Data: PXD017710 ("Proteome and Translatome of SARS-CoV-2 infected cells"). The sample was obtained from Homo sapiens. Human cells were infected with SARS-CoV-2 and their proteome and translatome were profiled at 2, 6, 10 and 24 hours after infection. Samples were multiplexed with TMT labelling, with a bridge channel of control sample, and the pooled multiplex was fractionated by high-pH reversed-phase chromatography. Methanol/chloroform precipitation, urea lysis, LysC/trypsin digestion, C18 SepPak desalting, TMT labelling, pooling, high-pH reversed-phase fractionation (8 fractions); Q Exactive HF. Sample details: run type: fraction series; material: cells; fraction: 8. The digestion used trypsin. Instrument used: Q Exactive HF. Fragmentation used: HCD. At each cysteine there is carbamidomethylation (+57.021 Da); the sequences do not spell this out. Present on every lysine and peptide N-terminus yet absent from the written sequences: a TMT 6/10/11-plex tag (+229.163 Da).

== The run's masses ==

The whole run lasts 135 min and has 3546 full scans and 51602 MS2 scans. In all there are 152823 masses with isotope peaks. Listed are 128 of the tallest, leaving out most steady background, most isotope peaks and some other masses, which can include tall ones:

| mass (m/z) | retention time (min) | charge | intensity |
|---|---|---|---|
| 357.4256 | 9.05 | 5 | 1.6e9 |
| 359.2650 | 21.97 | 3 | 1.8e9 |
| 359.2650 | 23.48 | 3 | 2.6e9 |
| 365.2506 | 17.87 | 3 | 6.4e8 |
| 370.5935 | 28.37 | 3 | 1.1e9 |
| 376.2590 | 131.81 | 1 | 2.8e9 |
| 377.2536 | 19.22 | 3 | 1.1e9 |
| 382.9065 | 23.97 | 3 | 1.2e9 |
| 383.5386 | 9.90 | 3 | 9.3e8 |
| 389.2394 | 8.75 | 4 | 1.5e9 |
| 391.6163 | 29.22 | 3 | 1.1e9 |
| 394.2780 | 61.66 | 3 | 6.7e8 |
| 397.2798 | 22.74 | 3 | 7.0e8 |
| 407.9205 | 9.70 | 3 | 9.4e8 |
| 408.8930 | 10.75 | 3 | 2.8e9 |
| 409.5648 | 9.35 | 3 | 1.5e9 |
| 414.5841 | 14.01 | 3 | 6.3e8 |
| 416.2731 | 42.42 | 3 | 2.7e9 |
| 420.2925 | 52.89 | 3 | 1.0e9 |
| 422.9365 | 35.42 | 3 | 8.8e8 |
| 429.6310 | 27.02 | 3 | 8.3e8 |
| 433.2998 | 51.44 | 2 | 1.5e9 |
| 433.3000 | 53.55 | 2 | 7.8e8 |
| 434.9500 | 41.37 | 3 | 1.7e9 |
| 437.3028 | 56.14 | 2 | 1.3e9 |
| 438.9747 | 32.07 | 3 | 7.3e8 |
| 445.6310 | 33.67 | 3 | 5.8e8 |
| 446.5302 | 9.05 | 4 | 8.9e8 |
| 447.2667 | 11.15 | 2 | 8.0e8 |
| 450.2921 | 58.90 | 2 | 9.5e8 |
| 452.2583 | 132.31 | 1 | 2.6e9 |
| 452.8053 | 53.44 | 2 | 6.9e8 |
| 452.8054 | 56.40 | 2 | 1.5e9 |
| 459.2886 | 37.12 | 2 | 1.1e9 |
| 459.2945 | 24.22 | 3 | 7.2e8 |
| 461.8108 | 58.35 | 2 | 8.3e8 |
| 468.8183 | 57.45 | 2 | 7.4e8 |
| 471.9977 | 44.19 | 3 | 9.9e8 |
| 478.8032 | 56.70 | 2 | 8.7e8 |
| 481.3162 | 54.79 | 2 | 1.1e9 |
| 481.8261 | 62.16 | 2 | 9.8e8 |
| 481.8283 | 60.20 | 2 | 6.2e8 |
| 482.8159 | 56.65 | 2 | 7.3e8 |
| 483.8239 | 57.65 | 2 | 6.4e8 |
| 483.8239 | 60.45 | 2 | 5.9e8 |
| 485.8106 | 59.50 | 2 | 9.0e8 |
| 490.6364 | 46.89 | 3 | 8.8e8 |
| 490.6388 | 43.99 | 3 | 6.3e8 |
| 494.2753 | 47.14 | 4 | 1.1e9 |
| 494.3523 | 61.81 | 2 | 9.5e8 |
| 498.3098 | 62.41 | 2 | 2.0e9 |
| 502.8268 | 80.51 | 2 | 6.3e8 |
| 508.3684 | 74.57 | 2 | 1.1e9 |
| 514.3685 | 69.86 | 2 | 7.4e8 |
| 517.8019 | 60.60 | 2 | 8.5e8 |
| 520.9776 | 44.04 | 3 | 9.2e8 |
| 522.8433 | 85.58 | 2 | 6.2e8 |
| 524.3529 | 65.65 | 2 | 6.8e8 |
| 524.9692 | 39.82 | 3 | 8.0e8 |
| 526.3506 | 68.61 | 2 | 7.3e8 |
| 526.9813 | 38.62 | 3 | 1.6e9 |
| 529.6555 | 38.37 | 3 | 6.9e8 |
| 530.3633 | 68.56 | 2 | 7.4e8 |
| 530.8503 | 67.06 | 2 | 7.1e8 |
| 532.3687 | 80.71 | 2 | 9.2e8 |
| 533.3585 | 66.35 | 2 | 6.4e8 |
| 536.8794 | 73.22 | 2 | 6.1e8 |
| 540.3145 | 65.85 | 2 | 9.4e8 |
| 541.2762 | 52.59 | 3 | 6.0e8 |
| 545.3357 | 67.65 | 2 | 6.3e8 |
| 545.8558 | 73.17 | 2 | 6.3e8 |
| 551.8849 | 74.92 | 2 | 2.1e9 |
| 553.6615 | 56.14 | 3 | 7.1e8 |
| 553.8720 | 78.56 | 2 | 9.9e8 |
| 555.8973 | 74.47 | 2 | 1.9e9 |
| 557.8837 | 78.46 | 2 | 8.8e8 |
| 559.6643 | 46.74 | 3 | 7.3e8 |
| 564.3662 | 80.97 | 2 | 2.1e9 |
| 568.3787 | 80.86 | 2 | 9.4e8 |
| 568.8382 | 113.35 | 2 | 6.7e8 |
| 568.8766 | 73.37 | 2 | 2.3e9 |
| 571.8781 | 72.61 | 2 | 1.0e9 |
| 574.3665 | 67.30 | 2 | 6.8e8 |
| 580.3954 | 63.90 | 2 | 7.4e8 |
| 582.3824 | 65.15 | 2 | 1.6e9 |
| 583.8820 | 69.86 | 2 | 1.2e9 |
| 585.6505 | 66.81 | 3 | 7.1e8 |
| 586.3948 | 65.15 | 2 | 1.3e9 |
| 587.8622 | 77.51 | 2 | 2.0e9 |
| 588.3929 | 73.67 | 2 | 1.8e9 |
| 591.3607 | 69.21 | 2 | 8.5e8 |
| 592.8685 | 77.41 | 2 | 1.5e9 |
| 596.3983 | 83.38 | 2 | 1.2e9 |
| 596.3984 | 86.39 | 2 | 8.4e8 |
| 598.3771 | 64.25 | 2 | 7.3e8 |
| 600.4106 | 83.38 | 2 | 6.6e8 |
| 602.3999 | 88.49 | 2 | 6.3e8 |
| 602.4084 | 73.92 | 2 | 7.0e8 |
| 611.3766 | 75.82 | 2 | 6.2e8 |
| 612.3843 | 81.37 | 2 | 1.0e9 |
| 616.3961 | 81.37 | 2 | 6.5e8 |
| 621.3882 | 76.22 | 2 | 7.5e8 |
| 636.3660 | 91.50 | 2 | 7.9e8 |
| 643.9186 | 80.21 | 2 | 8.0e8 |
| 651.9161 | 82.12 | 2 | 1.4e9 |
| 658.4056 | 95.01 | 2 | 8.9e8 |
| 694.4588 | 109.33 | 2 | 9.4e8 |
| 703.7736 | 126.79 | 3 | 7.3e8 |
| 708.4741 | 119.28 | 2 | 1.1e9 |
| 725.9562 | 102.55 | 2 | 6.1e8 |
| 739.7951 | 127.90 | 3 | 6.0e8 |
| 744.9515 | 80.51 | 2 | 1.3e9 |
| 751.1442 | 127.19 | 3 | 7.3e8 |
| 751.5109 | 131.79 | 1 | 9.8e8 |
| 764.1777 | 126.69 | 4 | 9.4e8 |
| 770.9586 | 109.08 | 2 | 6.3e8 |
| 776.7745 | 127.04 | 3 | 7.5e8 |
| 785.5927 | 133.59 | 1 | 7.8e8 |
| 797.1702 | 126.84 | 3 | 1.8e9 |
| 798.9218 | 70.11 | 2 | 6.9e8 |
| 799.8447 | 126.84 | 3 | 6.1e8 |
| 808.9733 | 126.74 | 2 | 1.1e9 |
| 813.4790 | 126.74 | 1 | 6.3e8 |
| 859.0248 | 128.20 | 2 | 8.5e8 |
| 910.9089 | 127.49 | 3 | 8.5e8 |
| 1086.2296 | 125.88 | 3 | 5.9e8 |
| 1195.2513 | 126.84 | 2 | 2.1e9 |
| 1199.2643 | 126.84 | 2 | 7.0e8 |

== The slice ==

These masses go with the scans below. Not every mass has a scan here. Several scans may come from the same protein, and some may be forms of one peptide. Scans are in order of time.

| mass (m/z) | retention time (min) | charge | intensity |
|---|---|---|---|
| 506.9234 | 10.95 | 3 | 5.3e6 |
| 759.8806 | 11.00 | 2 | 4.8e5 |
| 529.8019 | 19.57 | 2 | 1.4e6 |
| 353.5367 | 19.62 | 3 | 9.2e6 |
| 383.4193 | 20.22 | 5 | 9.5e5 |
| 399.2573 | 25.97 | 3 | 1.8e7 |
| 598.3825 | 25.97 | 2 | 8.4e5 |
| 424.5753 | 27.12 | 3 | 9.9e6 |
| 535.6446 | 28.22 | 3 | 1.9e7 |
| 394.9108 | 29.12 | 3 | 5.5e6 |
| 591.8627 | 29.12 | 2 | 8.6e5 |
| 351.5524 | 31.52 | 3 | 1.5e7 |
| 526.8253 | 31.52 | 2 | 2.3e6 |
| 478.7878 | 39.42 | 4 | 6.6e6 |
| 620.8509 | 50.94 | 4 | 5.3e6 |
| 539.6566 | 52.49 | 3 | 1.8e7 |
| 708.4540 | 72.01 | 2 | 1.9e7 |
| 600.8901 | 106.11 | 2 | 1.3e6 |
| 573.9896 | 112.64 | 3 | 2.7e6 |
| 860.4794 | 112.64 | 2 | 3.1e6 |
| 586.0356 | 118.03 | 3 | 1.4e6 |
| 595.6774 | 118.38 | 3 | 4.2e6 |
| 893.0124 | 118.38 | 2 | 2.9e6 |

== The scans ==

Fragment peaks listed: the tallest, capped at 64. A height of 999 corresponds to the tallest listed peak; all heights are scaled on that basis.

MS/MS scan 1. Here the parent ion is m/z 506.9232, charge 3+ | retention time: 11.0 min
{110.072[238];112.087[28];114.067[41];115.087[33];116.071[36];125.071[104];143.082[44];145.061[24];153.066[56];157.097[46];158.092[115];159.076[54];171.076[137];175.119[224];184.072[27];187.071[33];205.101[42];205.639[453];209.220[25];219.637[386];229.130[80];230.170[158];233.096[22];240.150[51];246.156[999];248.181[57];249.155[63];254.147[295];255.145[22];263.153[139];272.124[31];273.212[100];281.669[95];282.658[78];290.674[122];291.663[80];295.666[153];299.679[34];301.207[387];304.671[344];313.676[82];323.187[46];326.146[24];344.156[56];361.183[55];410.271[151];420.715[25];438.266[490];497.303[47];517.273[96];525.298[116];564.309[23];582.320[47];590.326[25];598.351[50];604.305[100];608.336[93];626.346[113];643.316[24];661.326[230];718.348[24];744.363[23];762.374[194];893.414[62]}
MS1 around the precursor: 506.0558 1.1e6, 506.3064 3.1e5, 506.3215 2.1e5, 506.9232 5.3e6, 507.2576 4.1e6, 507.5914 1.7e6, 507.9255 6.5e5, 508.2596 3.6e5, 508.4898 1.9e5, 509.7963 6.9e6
Hits: {"AHSTMTGSGVDAR": 0.99}
From: Autophagy-related protein 9A (ATG9A, Q7Z3C6)
Assignments: 110.072 = H immonium | 112.087 = R-NH3 immonium | 145.061 = internal GS | 157.097 = internal GV | 158.092 = y1-NH3 | 159.076 = internal TG | 175.119 = y1 | 187.071 = internal DA | 205.101 = internal TM-CO | 219.637 = b2^2 | 229.130 = y2-NH3 | 230.170 = cleaved tag | 233.096 = internal TM | 246.156 = y2 | 254.147 = b3-H2O^2 | 263.153 = b3^2 | 272.124 = internal GVD | 273.212 = a1 | 301.207 = b1 | 304.671 = b4-H2O^2 | 313.676 = b4^2 | 326.146 = internal HST | 344.156 = y3-NH3 | 361.183 = y3 | 410.271 = a2 | 420.715 = b6-H2O^2 | 438.266 = b2 | 497.303 = a3 | 517.273 = y5 | 525.298 = b3 | 598.351 = a4 | 604.305 = y6 | 608.336 = b4-H2O | 626.346 = b4 | 643.316 = y7-H2O | 661.326 = y7 | 744.363 = y8-H2O | 762.374 = y8 | 893.414 = y9

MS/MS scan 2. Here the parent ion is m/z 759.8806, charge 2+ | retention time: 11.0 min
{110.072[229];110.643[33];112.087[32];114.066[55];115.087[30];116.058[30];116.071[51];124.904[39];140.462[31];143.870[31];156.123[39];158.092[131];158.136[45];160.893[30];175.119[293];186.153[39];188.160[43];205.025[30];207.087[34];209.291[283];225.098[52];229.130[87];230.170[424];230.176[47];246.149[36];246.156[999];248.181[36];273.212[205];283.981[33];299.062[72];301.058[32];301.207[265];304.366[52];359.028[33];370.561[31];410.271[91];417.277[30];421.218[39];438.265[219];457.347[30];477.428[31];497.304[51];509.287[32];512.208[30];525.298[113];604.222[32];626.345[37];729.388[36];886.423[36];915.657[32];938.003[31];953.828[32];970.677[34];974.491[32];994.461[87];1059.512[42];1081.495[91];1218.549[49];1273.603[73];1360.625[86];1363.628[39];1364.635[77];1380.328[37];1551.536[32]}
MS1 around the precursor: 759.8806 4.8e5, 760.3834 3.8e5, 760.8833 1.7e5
Same neutral mass as scan 1, at another charge and at about the same time. Shared peaks include scan 1's b1, b2, b3, b4, y1 and y2.
Hits: {"AHSTMTGSGVDAR": 0.99}
From: Autophagy-related protein 9A (ATG9A, Q7Z3C6)
Assignments: 110.072 = H immonium | 112.087 = R-NH3 immonium | 158.092 = y1-NH3 | 175.119 = y1 | 207.087 = internal HS-H2O | 225.098 = internal HS | 229.130 = y2-NH3 | 230.170 = cleaved tag | 246.156 = y2 | 273.212 = a1 | 301.207 = b1 | 410.271 = a2 | 438.265 = b2 | 497.304 = a3 | 525.298 = b3 | 626.345 = b4 | 994.461 = y10 | 1059.512 = b9 | 1081.495 = y11 | 1218.549 = y12 | 1273.603 = b11

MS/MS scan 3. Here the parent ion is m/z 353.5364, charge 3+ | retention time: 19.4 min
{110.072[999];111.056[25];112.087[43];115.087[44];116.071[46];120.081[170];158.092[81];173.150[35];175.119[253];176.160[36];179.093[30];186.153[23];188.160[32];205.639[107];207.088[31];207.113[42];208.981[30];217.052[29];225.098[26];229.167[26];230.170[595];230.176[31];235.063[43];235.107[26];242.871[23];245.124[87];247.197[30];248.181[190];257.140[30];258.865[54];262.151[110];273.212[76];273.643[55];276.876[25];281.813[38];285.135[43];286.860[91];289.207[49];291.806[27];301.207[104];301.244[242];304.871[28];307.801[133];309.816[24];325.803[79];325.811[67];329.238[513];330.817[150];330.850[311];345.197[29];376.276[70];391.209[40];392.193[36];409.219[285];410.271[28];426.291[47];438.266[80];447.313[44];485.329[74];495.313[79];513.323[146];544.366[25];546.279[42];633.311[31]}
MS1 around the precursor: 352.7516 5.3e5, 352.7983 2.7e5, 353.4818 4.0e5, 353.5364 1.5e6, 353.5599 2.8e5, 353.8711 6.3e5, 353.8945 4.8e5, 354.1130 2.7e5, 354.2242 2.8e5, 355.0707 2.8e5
Hits: {"VPSHFSR": 0.99}
From: Autophagy-related protein 9A (ATG9A, Q7Z3C6)
Assignments: 110.072 = H immonium | 112.087 = R-NH3 immonium | 120.081 = F immonium | 158.092 = y1-NH3 | 175.119 = y1 | 207.088 = internal SH-H2O | 207.113 = internal FS-CO | 225.098 = internal SH | 230.170 = cleaved tag | 235.107 = internal FS | 245.124 = y2-NH3 | 257.140 = internal HF-CO | 262.151 = y2 | 273.643 = y4^2 | 285.135 = internal HF | 301.244 = a1 | 329.238 = b1 | 391.209 = y3-H2O | 392.193 = y3-NH3 | 409.219 = y3 | 426.291 = b2 | 485.329 = a3 | 495.313 = b3-H2O | 513.323 = b3 | 546.279 = y4 | 633.311 = y5

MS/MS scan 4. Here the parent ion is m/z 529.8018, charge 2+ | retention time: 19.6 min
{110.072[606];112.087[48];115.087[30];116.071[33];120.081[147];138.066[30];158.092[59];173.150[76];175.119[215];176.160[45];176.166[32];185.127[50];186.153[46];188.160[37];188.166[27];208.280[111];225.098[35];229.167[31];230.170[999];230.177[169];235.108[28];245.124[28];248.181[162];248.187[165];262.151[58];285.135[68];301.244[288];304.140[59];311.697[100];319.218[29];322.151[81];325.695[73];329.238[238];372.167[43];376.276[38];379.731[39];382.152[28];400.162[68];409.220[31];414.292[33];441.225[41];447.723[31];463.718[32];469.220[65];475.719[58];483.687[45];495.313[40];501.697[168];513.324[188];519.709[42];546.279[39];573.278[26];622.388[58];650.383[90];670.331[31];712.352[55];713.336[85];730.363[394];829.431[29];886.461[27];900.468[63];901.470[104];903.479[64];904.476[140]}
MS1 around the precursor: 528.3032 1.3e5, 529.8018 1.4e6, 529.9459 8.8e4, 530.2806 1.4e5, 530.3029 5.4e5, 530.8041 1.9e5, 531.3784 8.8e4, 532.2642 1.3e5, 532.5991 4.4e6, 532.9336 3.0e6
The same neutral mass as scan 3, at another charge and at about the same time. Shared peaks include scan 3's b1, b3, y1, y2, y3 and y4.
Hits: {"VPSHFSR": 0.99}
From: Autophagy-related protein 9A (ATG9A, Q7Z3C6)
Assignments: 110.072 = H immonium | 112.087 = R-NH3 immonium | 120.081 = F immonium | 158.092 = y1-NH3 | 175.119 = y1 | 225.098 = internal SH | 230.170 = cleaved tag | 235.108 = internal FS | 245.124 = y2-NH3 | 262.151 = y2 | 285.135 = internal HF | 301.244 = a1 | 304.140 = internal PSH-H2O | 322.151 = internal PSH | 325.695 = b4^2 | 329.238 = b1 | 372.167 = internal SHF | 409.220 = y3 | 469.220 = internal PSHF | 495.313 = b3-H2O | 513.324 = b3 | 546.279 = y4 | 622.388 = a4 | 650.383 = b4 | 712.352 = y6-H2O | 713.336 = y6-NH3 | 730.363 = y6

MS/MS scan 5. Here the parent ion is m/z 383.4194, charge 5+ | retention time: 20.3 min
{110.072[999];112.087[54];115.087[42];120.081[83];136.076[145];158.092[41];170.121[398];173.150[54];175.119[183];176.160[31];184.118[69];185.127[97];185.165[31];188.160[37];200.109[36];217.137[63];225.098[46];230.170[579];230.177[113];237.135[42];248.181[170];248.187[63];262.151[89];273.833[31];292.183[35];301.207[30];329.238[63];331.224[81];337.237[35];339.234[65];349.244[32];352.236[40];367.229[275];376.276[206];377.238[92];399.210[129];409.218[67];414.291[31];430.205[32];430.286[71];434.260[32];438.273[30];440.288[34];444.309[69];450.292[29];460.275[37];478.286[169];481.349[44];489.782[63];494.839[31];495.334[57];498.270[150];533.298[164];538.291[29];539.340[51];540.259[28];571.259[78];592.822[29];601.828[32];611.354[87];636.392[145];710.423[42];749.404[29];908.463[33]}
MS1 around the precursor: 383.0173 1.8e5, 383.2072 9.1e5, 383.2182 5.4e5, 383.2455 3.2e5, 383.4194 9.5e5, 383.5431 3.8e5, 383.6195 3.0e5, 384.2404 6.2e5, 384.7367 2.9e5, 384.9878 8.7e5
Hits: {"HMLVHSGERPYK selected as M+1": 0.99}
From: Ras-responsive element-binding protein 1 (RREB1, Q92766)
Assignments: 110.072 = H immonium | 112.087 = R-NH3 immonium | 136.076 = Y immonium | 184.118 = b1^2 | 225.098 = internal HS | 230.170 = cleaved tag | 237.135 = internal VH | 339.234 = a1 | 367.229 = b1 | 376.276 = y1 | 430.205 = internal SGER | 489.782 = y6^2 | 498.270 = b2 | 533.298 = y7^2 | 539.340 = y2 | 592.822 = y8-H2O^2 | 601.828 = y8^2 | 611.354 = b3 | 636.392 = y3 | 710.423 = b4

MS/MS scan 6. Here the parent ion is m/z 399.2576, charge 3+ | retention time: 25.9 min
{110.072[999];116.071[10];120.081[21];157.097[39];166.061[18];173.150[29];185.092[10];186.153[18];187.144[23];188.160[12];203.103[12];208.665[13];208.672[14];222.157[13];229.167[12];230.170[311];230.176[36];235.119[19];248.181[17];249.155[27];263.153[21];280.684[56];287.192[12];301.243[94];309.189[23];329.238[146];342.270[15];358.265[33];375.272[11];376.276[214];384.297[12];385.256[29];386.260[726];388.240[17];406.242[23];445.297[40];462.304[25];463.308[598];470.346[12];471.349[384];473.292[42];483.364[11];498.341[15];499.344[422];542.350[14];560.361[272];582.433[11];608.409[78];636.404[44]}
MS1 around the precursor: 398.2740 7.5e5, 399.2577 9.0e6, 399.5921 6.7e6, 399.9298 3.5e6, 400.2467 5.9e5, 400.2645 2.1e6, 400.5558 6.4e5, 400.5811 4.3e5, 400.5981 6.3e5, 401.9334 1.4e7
Hits: {"GHIVPSK": 0.90}
From: Protein mab-21-like 4 (MAB21L4, Q08AI8)
Assignments: 110.072 = H immonium | 157.097 = internal PS-CO | 185.092 = internal PS | 230.170 = cleaved tag | 280.684 = y3^2 | 287.192 = b1 | 358.265 = y1-H2O | 376.276 = y1 | 406.242 = b2-H2O | 445.297 = y2-H2O | 463.308 = y2 | 542.350 = y3-H2O | 560.361 = y3 | 608.409 = a4 | 636.404 = b4

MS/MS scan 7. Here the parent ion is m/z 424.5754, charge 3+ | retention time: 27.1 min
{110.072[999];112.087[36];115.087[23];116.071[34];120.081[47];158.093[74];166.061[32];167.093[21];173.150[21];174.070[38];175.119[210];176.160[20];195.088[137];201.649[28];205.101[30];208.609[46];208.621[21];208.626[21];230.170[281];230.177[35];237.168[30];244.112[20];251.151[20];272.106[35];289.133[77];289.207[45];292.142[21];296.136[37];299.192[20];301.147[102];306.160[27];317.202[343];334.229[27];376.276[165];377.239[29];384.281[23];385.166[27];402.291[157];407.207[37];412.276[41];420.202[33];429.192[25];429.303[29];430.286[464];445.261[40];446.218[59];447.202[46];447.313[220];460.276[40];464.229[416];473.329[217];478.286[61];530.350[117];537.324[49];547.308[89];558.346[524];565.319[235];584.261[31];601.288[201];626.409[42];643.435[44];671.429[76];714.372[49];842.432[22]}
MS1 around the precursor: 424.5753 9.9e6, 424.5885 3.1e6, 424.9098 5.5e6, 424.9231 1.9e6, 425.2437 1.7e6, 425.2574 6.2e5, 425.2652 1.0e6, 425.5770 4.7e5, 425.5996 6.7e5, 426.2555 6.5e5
Hits: {"SIQIHGTMR": 0.99}
From: Extended synaptotagmin-2 (ESYT2, A0FGR8)
Assignments: 110.072 = H immonium | 112.087 = R-NH3 immonium | 158.093 = y1-NH3 | 167.093 = internal HG-CO | 175.119 = y1 | 195.088 = internal HG | 230.170 = cleaved tag | 251.151 = internal IH | 289.133 = y2-NH3 | 289.207 = a1 | 292.142 = y5-H2O^2 | 296.136 = internal HGT | 301.147 = y5^2 | 306.160 = y2 | 317.202 = b1 | 402.291 = a2 | 407.207 = y3 | 412.276 = b2-H2O | 430.286 = b2 | 446.218 = y4-H2O | 447.202 = y4-NH3 | 464.229 = y4 | 530.350 = a3 | 558.346 = b3 | 584.261 = y5-NH3 | 601.288 = y5 | 643.435 = a4 | 671.429 = b4 | 714.372 = y6 | 842.432 = y7

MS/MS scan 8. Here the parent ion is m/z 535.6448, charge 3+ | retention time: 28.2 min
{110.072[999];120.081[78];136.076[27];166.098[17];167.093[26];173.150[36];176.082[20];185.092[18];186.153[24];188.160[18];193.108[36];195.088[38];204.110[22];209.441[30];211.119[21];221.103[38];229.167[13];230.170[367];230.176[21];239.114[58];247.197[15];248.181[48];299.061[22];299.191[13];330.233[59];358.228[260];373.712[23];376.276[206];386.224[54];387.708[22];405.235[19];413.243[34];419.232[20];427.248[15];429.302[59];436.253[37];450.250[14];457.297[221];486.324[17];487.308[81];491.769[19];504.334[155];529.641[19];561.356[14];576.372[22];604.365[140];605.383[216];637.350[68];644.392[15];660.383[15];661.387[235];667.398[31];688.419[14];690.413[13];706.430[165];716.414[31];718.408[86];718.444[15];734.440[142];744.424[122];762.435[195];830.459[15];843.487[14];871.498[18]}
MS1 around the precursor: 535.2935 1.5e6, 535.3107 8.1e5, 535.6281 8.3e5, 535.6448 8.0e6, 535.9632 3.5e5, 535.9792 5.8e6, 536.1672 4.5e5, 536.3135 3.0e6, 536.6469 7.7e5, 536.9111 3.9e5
Hits: {"QVFGTHTTQK": 0.99}
From: Kinesin-like protein KIF23 (KIF23, Q02241)
Assignments: 110.072 = H immonium | 120.081 = F immonium | 211.119 = internal TH-CO | 221.103 = internal TH-H2O | 230.170 = cleaved tag | 239.114 = internal TH | 330.233 = a1 | 358.228 = b1 | 376.276 = y1 | 413.243 = y5-H2O^2 | 429.302 = a2 | 450.250 = b6^2 | 457.297 = b2 | 486.324 = y2-H2O | 487.308 = y2-NH3 | 491.769 = b7-H2O^2 | 504.334 = y2 | 529.641 = prec-H2O^3 | 576.372 = a3 | 604.365 = b3 | 605.383 = y3 | 661.387 = b4 | 688.419 = y4-H2O | 706.430 = y4 | 734.440 = a5 | 744.424 = b5-H2O | 762.435 = b5 | 843.487 = y5

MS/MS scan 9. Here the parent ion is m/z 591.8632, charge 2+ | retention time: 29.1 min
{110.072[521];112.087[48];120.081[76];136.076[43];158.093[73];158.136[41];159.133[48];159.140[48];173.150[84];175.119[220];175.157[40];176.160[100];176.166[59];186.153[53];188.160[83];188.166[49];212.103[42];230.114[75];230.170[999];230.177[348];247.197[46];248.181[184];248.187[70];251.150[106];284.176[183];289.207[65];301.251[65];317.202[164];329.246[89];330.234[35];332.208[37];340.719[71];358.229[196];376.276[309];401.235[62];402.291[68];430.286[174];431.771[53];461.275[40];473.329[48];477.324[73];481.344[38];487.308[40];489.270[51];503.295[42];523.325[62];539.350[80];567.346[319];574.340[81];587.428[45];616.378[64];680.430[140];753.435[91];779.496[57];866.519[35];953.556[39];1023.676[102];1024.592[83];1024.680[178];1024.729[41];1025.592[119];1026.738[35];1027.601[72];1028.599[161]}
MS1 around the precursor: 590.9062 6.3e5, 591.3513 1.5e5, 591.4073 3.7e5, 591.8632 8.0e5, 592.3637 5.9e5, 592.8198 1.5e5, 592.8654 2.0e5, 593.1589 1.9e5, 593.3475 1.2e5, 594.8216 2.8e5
Hits: {"SIHLVTQR": 0.99}
From: Ral GTPase-activating protein subunit beta (RALGAPB, Q86X10)
Assignments: 110.072 = H immonium | 112.087 = R-NH3 immonium | 158.093 = y1-NH3 | 175.119 = y1 | 230.170 = cleaved tag | 289.207 = a1 | 317.202 = b1 | 340.719 = b4^2 | 402.291 = a2 | 430.286 = b2 | 431.771 = b6-H2O^2 | 503.295 = y4 | 539.350 = a3 | 567.346 = b3 | 616.378 = y5 | 680.430 = b4 | 753.435 = y6 | 779.496 = b5 | 866.519 = y7

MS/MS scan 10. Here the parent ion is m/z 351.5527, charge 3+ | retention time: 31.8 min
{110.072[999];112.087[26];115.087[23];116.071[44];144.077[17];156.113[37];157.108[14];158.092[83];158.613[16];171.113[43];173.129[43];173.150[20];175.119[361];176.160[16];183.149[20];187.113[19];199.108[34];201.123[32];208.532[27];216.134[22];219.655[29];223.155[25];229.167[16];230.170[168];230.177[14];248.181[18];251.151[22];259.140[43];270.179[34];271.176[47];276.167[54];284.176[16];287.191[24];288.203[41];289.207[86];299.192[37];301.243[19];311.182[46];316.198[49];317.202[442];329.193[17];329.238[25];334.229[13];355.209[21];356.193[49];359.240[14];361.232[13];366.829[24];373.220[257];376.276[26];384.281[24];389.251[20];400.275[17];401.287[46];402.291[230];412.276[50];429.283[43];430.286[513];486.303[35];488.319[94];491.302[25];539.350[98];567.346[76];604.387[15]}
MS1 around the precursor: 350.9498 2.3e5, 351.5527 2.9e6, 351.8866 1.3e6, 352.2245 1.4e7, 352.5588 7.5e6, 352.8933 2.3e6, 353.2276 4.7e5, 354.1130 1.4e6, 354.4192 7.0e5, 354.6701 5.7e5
Hits: {"SLHIPTR": 0.98}
From: Ubiquitin carboxyl-terminal hydrolase 34 (USP34, Q70CQ2)
Assignments: 110.072 = H immonium | 112.087 = R-NH3 immonium | 157.108 = y1-H2O | 158.092 = y1-NH3 | 171.113 = internal PT-CO | 175.119 = y1 | 187.113 = y3^2 | 199.108 = internal PT | 223.155 = internal LH-CO | 230.170 = cleaved tag | 251.151 = internal LH | 259.140 = y2-NH3 | 276.167 = y2 | 284.176 = b3^2 | 289.207 = a1 | 317.202 = b1 | 355.209 = y3-H2O | 356.193 = y3-NH3 | 373.220 = y3 | 402.291 = a2 | 412.276 = b2-H2O | 430.286 = b2 | 486.303 = y4 | 539.350 = a3 | 567.346 = b3

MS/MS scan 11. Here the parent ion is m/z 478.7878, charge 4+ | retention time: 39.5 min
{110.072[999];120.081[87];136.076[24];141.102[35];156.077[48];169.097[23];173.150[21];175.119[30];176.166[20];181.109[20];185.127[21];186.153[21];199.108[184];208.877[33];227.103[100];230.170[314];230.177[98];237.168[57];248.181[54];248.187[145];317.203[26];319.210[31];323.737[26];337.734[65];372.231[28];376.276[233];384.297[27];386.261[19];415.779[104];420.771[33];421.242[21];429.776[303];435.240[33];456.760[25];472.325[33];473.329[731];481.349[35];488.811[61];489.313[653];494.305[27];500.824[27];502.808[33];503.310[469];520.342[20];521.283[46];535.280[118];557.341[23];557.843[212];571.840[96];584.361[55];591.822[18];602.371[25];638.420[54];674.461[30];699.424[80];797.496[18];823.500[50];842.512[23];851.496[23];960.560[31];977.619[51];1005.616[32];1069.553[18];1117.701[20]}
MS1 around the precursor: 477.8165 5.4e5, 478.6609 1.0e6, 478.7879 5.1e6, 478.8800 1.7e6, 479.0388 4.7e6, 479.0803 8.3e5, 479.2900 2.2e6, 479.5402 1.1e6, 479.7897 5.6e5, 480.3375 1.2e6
Hits: {"SKPSFHAPEPK": 0.99}
From: Mitogen-activated protein kinase kinase kinase kinase 4 (MAP4K4, O95819)
Assignments: 110.072 = H immonium | 120.081 = F immonium | 141.102 = internal AP-CO | 169.097 = internal AP | 199.108 = internal PE-CO | 227.103 = internal PE | 230.170 = cleaved tag | 237.168 = y2^2 | 317.203 = b1 | 337.734 = b2^2 | 376.276 = y1 | 386.261 = b3^2 | 420.771 = b4-H2O^2 | 429.776 = b4^2 | 473.329 = y2 | 494.305 = b5-H2O^2 | 503.310 = b5^2 | 571.840 = b6^2 | 584.361 = y3-H2O | 602.371 = y3 | 674.461 = b2 | 699.424 = y4 | 977.619 = a5 | 1005.616 = b5

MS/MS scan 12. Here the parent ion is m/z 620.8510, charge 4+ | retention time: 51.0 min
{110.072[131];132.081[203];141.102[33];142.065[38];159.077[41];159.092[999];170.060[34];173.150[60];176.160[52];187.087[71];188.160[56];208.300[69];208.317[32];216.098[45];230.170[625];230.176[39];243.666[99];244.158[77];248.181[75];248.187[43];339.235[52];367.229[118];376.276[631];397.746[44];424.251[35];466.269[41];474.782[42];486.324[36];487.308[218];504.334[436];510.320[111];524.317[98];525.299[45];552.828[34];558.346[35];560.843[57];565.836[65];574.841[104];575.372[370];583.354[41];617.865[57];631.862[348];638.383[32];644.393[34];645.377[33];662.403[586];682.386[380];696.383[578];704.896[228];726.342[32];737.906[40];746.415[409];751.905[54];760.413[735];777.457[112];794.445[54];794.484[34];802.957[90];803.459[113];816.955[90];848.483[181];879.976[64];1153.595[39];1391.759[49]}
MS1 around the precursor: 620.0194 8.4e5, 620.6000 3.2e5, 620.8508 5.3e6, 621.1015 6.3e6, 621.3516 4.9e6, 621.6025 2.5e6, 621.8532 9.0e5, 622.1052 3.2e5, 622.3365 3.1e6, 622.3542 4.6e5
Hits: {"HGTLRPGVTNEQLWSAQK": 0.99}
From: Sideroflexin-5 (SFXN5, Q8TD22)
Assignments: 110.072 = H immonium | 159.077 = internal GT | 159.092 = W immonium | 216.098 = internal TN | 230.170 = cleaved tag | 244.158 = y2-NH3^2 | 339.235 = a1 | 367.229 = b1 | 376.276 = y1 | 397.746 = b5^2 | 424.251 = b2 | 466.269 = b7-NH3^2 | 474.782 = b7^2 | 486.324 = y2-H2O | 487.308 = y2-NH3 | 504.334 = y2 | 524.317 = b8^2 | 525.299 = b3 | 558.346 = y3-NH3 | 565.836 = b9-H2O^2 | 574.841 = b9^2 | 575.372 = y3 | 631.862 = b10^2 | 638.383 = b4 | 644.393 = y4-H2O | 645.377 = y4-NH3 | 662.403 = y4 | 696.383 = b11^2 | 751.905 = b12-NH3^2 | 760.413 = b12^2 | 777.457 = b5-NH3 | 794.484 = b5 | 816.955 = b13^2 | 848.483 = y5 | 1391.759 = b11

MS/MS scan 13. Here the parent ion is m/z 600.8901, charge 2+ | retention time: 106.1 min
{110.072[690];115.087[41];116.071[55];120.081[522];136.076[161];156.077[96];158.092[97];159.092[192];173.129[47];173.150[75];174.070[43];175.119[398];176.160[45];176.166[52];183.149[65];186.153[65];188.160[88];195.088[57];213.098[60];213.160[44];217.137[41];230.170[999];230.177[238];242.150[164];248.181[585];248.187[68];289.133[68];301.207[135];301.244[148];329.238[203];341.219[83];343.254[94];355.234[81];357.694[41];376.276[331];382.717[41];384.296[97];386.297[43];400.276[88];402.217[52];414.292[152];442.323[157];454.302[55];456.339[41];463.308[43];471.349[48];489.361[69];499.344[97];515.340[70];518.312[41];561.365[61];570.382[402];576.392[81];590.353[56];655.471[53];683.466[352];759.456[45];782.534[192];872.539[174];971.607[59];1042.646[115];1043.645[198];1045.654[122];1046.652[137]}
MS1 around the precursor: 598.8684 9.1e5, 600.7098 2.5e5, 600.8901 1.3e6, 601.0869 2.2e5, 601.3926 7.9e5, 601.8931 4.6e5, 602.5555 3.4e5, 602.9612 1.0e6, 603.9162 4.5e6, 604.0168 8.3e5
Hits: {"VIQIVLMR": 0.99}
From: Protein kinase C delta type (PRKCD, Q05655)
Assignments: 158.092 = y1-NH3 | 175.119 = y1 | 230.170 = cleaved tag | 289.133 = y2-NH3 | 301.244 = a1 | 329.238 = b1 | 341.219 = internal QIV | 355.234 = internal IQI | 402.217 = y3-NH3 | 442.323 = b2 | 454.302 = internal IQIV | 518.312 = y4 | 570.382 = b3 | 655.471 = a4 | 683.466 = b4 | 759.456 = y6 | 782.534 = b5 | 872.539 = y7

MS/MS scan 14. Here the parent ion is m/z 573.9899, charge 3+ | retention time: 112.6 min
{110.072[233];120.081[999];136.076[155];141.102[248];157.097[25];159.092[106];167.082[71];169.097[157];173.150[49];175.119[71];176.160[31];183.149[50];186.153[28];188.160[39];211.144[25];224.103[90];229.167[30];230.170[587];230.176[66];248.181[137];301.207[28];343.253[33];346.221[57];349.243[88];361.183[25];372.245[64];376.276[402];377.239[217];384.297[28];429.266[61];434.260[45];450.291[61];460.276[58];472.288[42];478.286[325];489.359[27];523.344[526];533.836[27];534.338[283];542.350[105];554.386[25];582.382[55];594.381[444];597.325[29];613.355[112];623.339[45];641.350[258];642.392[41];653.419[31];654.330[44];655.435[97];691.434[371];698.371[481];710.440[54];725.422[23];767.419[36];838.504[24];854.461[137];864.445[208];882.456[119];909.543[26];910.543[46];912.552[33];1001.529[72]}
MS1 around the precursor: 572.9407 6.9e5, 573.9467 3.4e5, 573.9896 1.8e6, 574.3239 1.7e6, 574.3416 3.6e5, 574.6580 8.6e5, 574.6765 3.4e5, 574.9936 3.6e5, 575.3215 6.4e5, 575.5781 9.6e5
Hits: {"FTYGPSFPAFK": 0.99}
From: Ral GTPase-activating protein subunit beta (RALGAPB, Q86X10)
Assignments: 120.081 = F immonium | 136.076 = Y immonium | 141.102 = internal PA-CO | 169.097 = internal PA | 230.170 = cleaved tag | 346.221 = y4^2 | 349.243 = a1 | 376.276 = y1 | 377.239 = b1 | 450.291 = a2 | 460.276 = b2-H2O | 478.286 = b2 | 523.344 = y2 | 594.381 = y3 | 613.355 = a3 | 623.339 = b3-H2O | 641.350 = b3 | 691.434 = y4 | 698.371 = b4 | 838.504 = y5 | 854.461 = a6 | 864.445 = b6-H2O | 882.456 = b6

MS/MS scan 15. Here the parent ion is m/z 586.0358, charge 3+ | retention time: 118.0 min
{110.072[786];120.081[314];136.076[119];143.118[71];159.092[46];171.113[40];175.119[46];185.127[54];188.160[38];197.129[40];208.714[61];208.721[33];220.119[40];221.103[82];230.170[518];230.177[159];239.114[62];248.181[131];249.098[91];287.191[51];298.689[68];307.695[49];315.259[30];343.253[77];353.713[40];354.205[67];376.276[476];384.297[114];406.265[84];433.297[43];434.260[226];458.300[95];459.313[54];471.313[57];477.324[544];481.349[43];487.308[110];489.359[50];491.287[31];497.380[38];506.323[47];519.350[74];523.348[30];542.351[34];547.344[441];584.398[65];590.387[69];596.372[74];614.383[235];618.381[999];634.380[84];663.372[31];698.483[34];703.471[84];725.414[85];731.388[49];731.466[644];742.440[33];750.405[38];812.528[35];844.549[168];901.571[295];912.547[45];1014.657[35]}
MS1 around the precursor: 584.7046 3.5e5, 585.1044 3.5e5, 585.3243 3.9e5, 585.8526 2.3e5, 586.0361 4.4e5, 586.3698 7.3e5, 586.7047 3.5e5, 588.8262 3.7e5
Hits: {"GFLALLGLQHTK": 0.99}
From: Ras-responsive element-binding protein 1 (RREB1, Q92766)
Assignments: 110.072 = H immonium | 120.081 = F immonium | 143.118 = internal LG-CO | 171.113 = internal LG | 185.127 = internal LA | 221.103 = internal HT-H2O | 230.170 = cleaved tag | 239.114 = internal HT | 287.191 = b1 | 298.689 = y3-H2O^2 | 307.695 = y3^2 | 376.276 = y1 | 406.265 = a2 | 434.260 = b2 | 459.313 = y2-H2O | 477.324 = y2 | 519.350 = a3 | 547.344 = b3 | 590.387 = a4 | 596.372 = y3-H2O | 614.383 = y3 | 618.381 = b4 | 703.471 = a5 | 725.414 = y4-NH3 | 731.466 = b5 | 742.440 = y4 | 844.549 = b6 | 901.571 = b7 | 912.547 = y6 | 1014.657 = b8

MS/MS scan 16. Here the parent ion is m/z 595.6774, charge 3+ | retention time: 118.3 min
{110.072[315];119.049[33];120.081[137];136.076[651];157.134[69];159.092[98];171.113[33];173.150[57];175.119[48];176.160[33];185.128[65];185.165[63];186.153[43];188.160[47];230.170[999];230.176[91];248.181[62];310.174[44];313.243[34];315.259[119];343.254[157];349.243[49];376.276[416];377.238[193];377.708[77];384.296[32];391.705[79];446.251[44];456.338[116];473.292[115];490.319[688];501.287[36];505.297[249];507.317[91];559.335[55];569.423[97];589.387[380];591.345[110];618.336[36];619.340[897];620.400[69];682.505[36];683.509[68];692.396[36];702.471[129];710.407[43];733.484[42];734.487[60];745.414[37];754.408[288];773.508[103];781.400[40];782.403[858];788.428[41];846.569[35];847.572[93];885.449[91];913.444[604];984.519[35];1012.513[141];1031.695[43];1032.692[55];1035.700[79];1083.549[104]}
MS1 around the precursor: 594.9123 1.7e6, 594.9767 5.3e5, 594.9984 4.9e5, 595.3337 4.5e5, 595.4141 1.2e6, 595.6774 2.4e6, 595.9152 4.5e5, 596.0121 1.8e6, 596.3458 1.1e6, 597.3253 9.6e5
Hits: {"FQNYMVALVNK": 0.99}
From: Autophagy-related protein 9A (ATG9A, Q7Z3C6)
Assignments: 120.081 = F immonium | 136.076 = Y immonium | 157.134 = internal AL-CO | 171.113 = internal VA | 185.128 = internal AL | 230.170 = cleaved tag | 349.243 = a1 | 376.276 = y1 | 377.238 = b1 | 473.292 = y2-NH3 | 490.319 = y2 | 505.297 = b2 | 589.387 = y3 | 591.345 = a3 | 619.340 = b3 | 702.471 = y4 | 754.408 = a4 | 773.508 = y5 | 782.403 = b4 | 885.449 = a5 | 913.444 = b5 | 984.519 = a6 | 1012.513 = b6 | 1083.549 = b7

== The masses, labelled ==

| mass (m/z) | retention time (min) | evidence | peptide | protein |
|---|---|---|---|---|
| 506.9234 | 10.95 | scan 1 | AHSTMTGSGVDAR | ATG9A |
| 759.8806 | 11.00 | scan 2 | AHSTMTGSGVDAR | ATG9A |
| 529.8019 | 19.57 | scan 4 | VPSHFSR | ATG9A |
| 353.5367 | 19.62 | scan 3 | VPSHFSR | ATG9A |
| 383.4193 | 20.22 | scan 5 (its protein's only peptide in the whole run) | HMLVHSGERPYK selected as M+1 | RREB1 (rests on one peptide) |
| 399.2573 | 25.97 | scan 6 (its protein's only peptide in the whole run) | GHIVPSK | MAB21L4 (rests on one peptide) |
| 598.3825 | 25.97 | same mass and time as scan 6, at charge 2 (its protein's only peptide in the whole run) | GHIVPSK | MAB21L4 (rests on one peptide) |
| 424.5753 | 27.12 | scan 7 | SIQIHGTMR | ESYT2 |
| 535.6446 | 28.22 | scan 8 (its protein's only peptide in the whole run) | QVFGTHTTQK | KIF23 (rests on one peptide) |
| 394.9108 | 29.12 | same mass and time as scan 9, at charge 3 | SIHLVTQR | RALGAPB |
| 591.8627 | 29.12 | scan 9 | SIHLVTQR | RALGAPB |
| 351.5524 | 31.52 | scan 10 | SLHIPTR | USP34 |
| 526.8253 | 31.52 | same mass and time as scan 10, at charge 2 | SLHIPTR | USP34 |
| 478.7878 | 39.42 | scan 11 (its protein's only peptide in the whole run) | SKPSFHAPEPK | MAP4K4 (rests on one peptide) |
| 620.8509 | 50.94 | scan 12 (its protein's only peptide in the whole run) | HGTLRPGVTNEQLWSAQK | SFXN5 (rests on one peptide) |
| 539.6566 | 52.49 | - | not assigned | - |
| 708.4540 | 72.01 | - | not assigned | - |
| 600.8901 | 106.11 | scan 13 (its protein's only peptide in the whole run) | VIQIVLMR | PRKCD (rests on one peptide) |
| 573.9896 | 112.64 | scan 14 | FTYGPSFPAFK | RALGAPB |
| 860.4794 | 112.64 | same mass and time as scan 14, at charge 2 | FTYGPSFPAFK | RALGAPB |
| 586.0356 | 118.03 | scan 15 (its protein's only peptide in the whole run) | GFLALLGLQHTK | RREB1 (rests on one peptide) |
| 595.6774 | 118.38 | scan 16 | FQNYMVALVNK | ATG9A |
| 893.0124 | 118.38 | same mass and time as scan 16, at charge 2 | FQNYMVALVNK | ATG9A |

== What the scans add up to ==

- Scans 1, 2, 3, 4 and 16: 3 peptides of Autophagy-related protein 9A (ATG9A, Q7Z3C6). These scans cover residues 215-225, 668-680 and 797-803 of its 839 residues.
- Scans 5 and 15: 2 peptides of Ras-responsive element-binding protein 1 (RREB1, Q92766). These scans cover residues 115-126 and 362-373 of its 1687 residues.
- Scans 9 and 14: 2 peptides of Ral GTPase-activating protein subunit beta (RALGAPB, Q86X10). These scans cover residues 251-261 and 762-769 of its 1494 residues.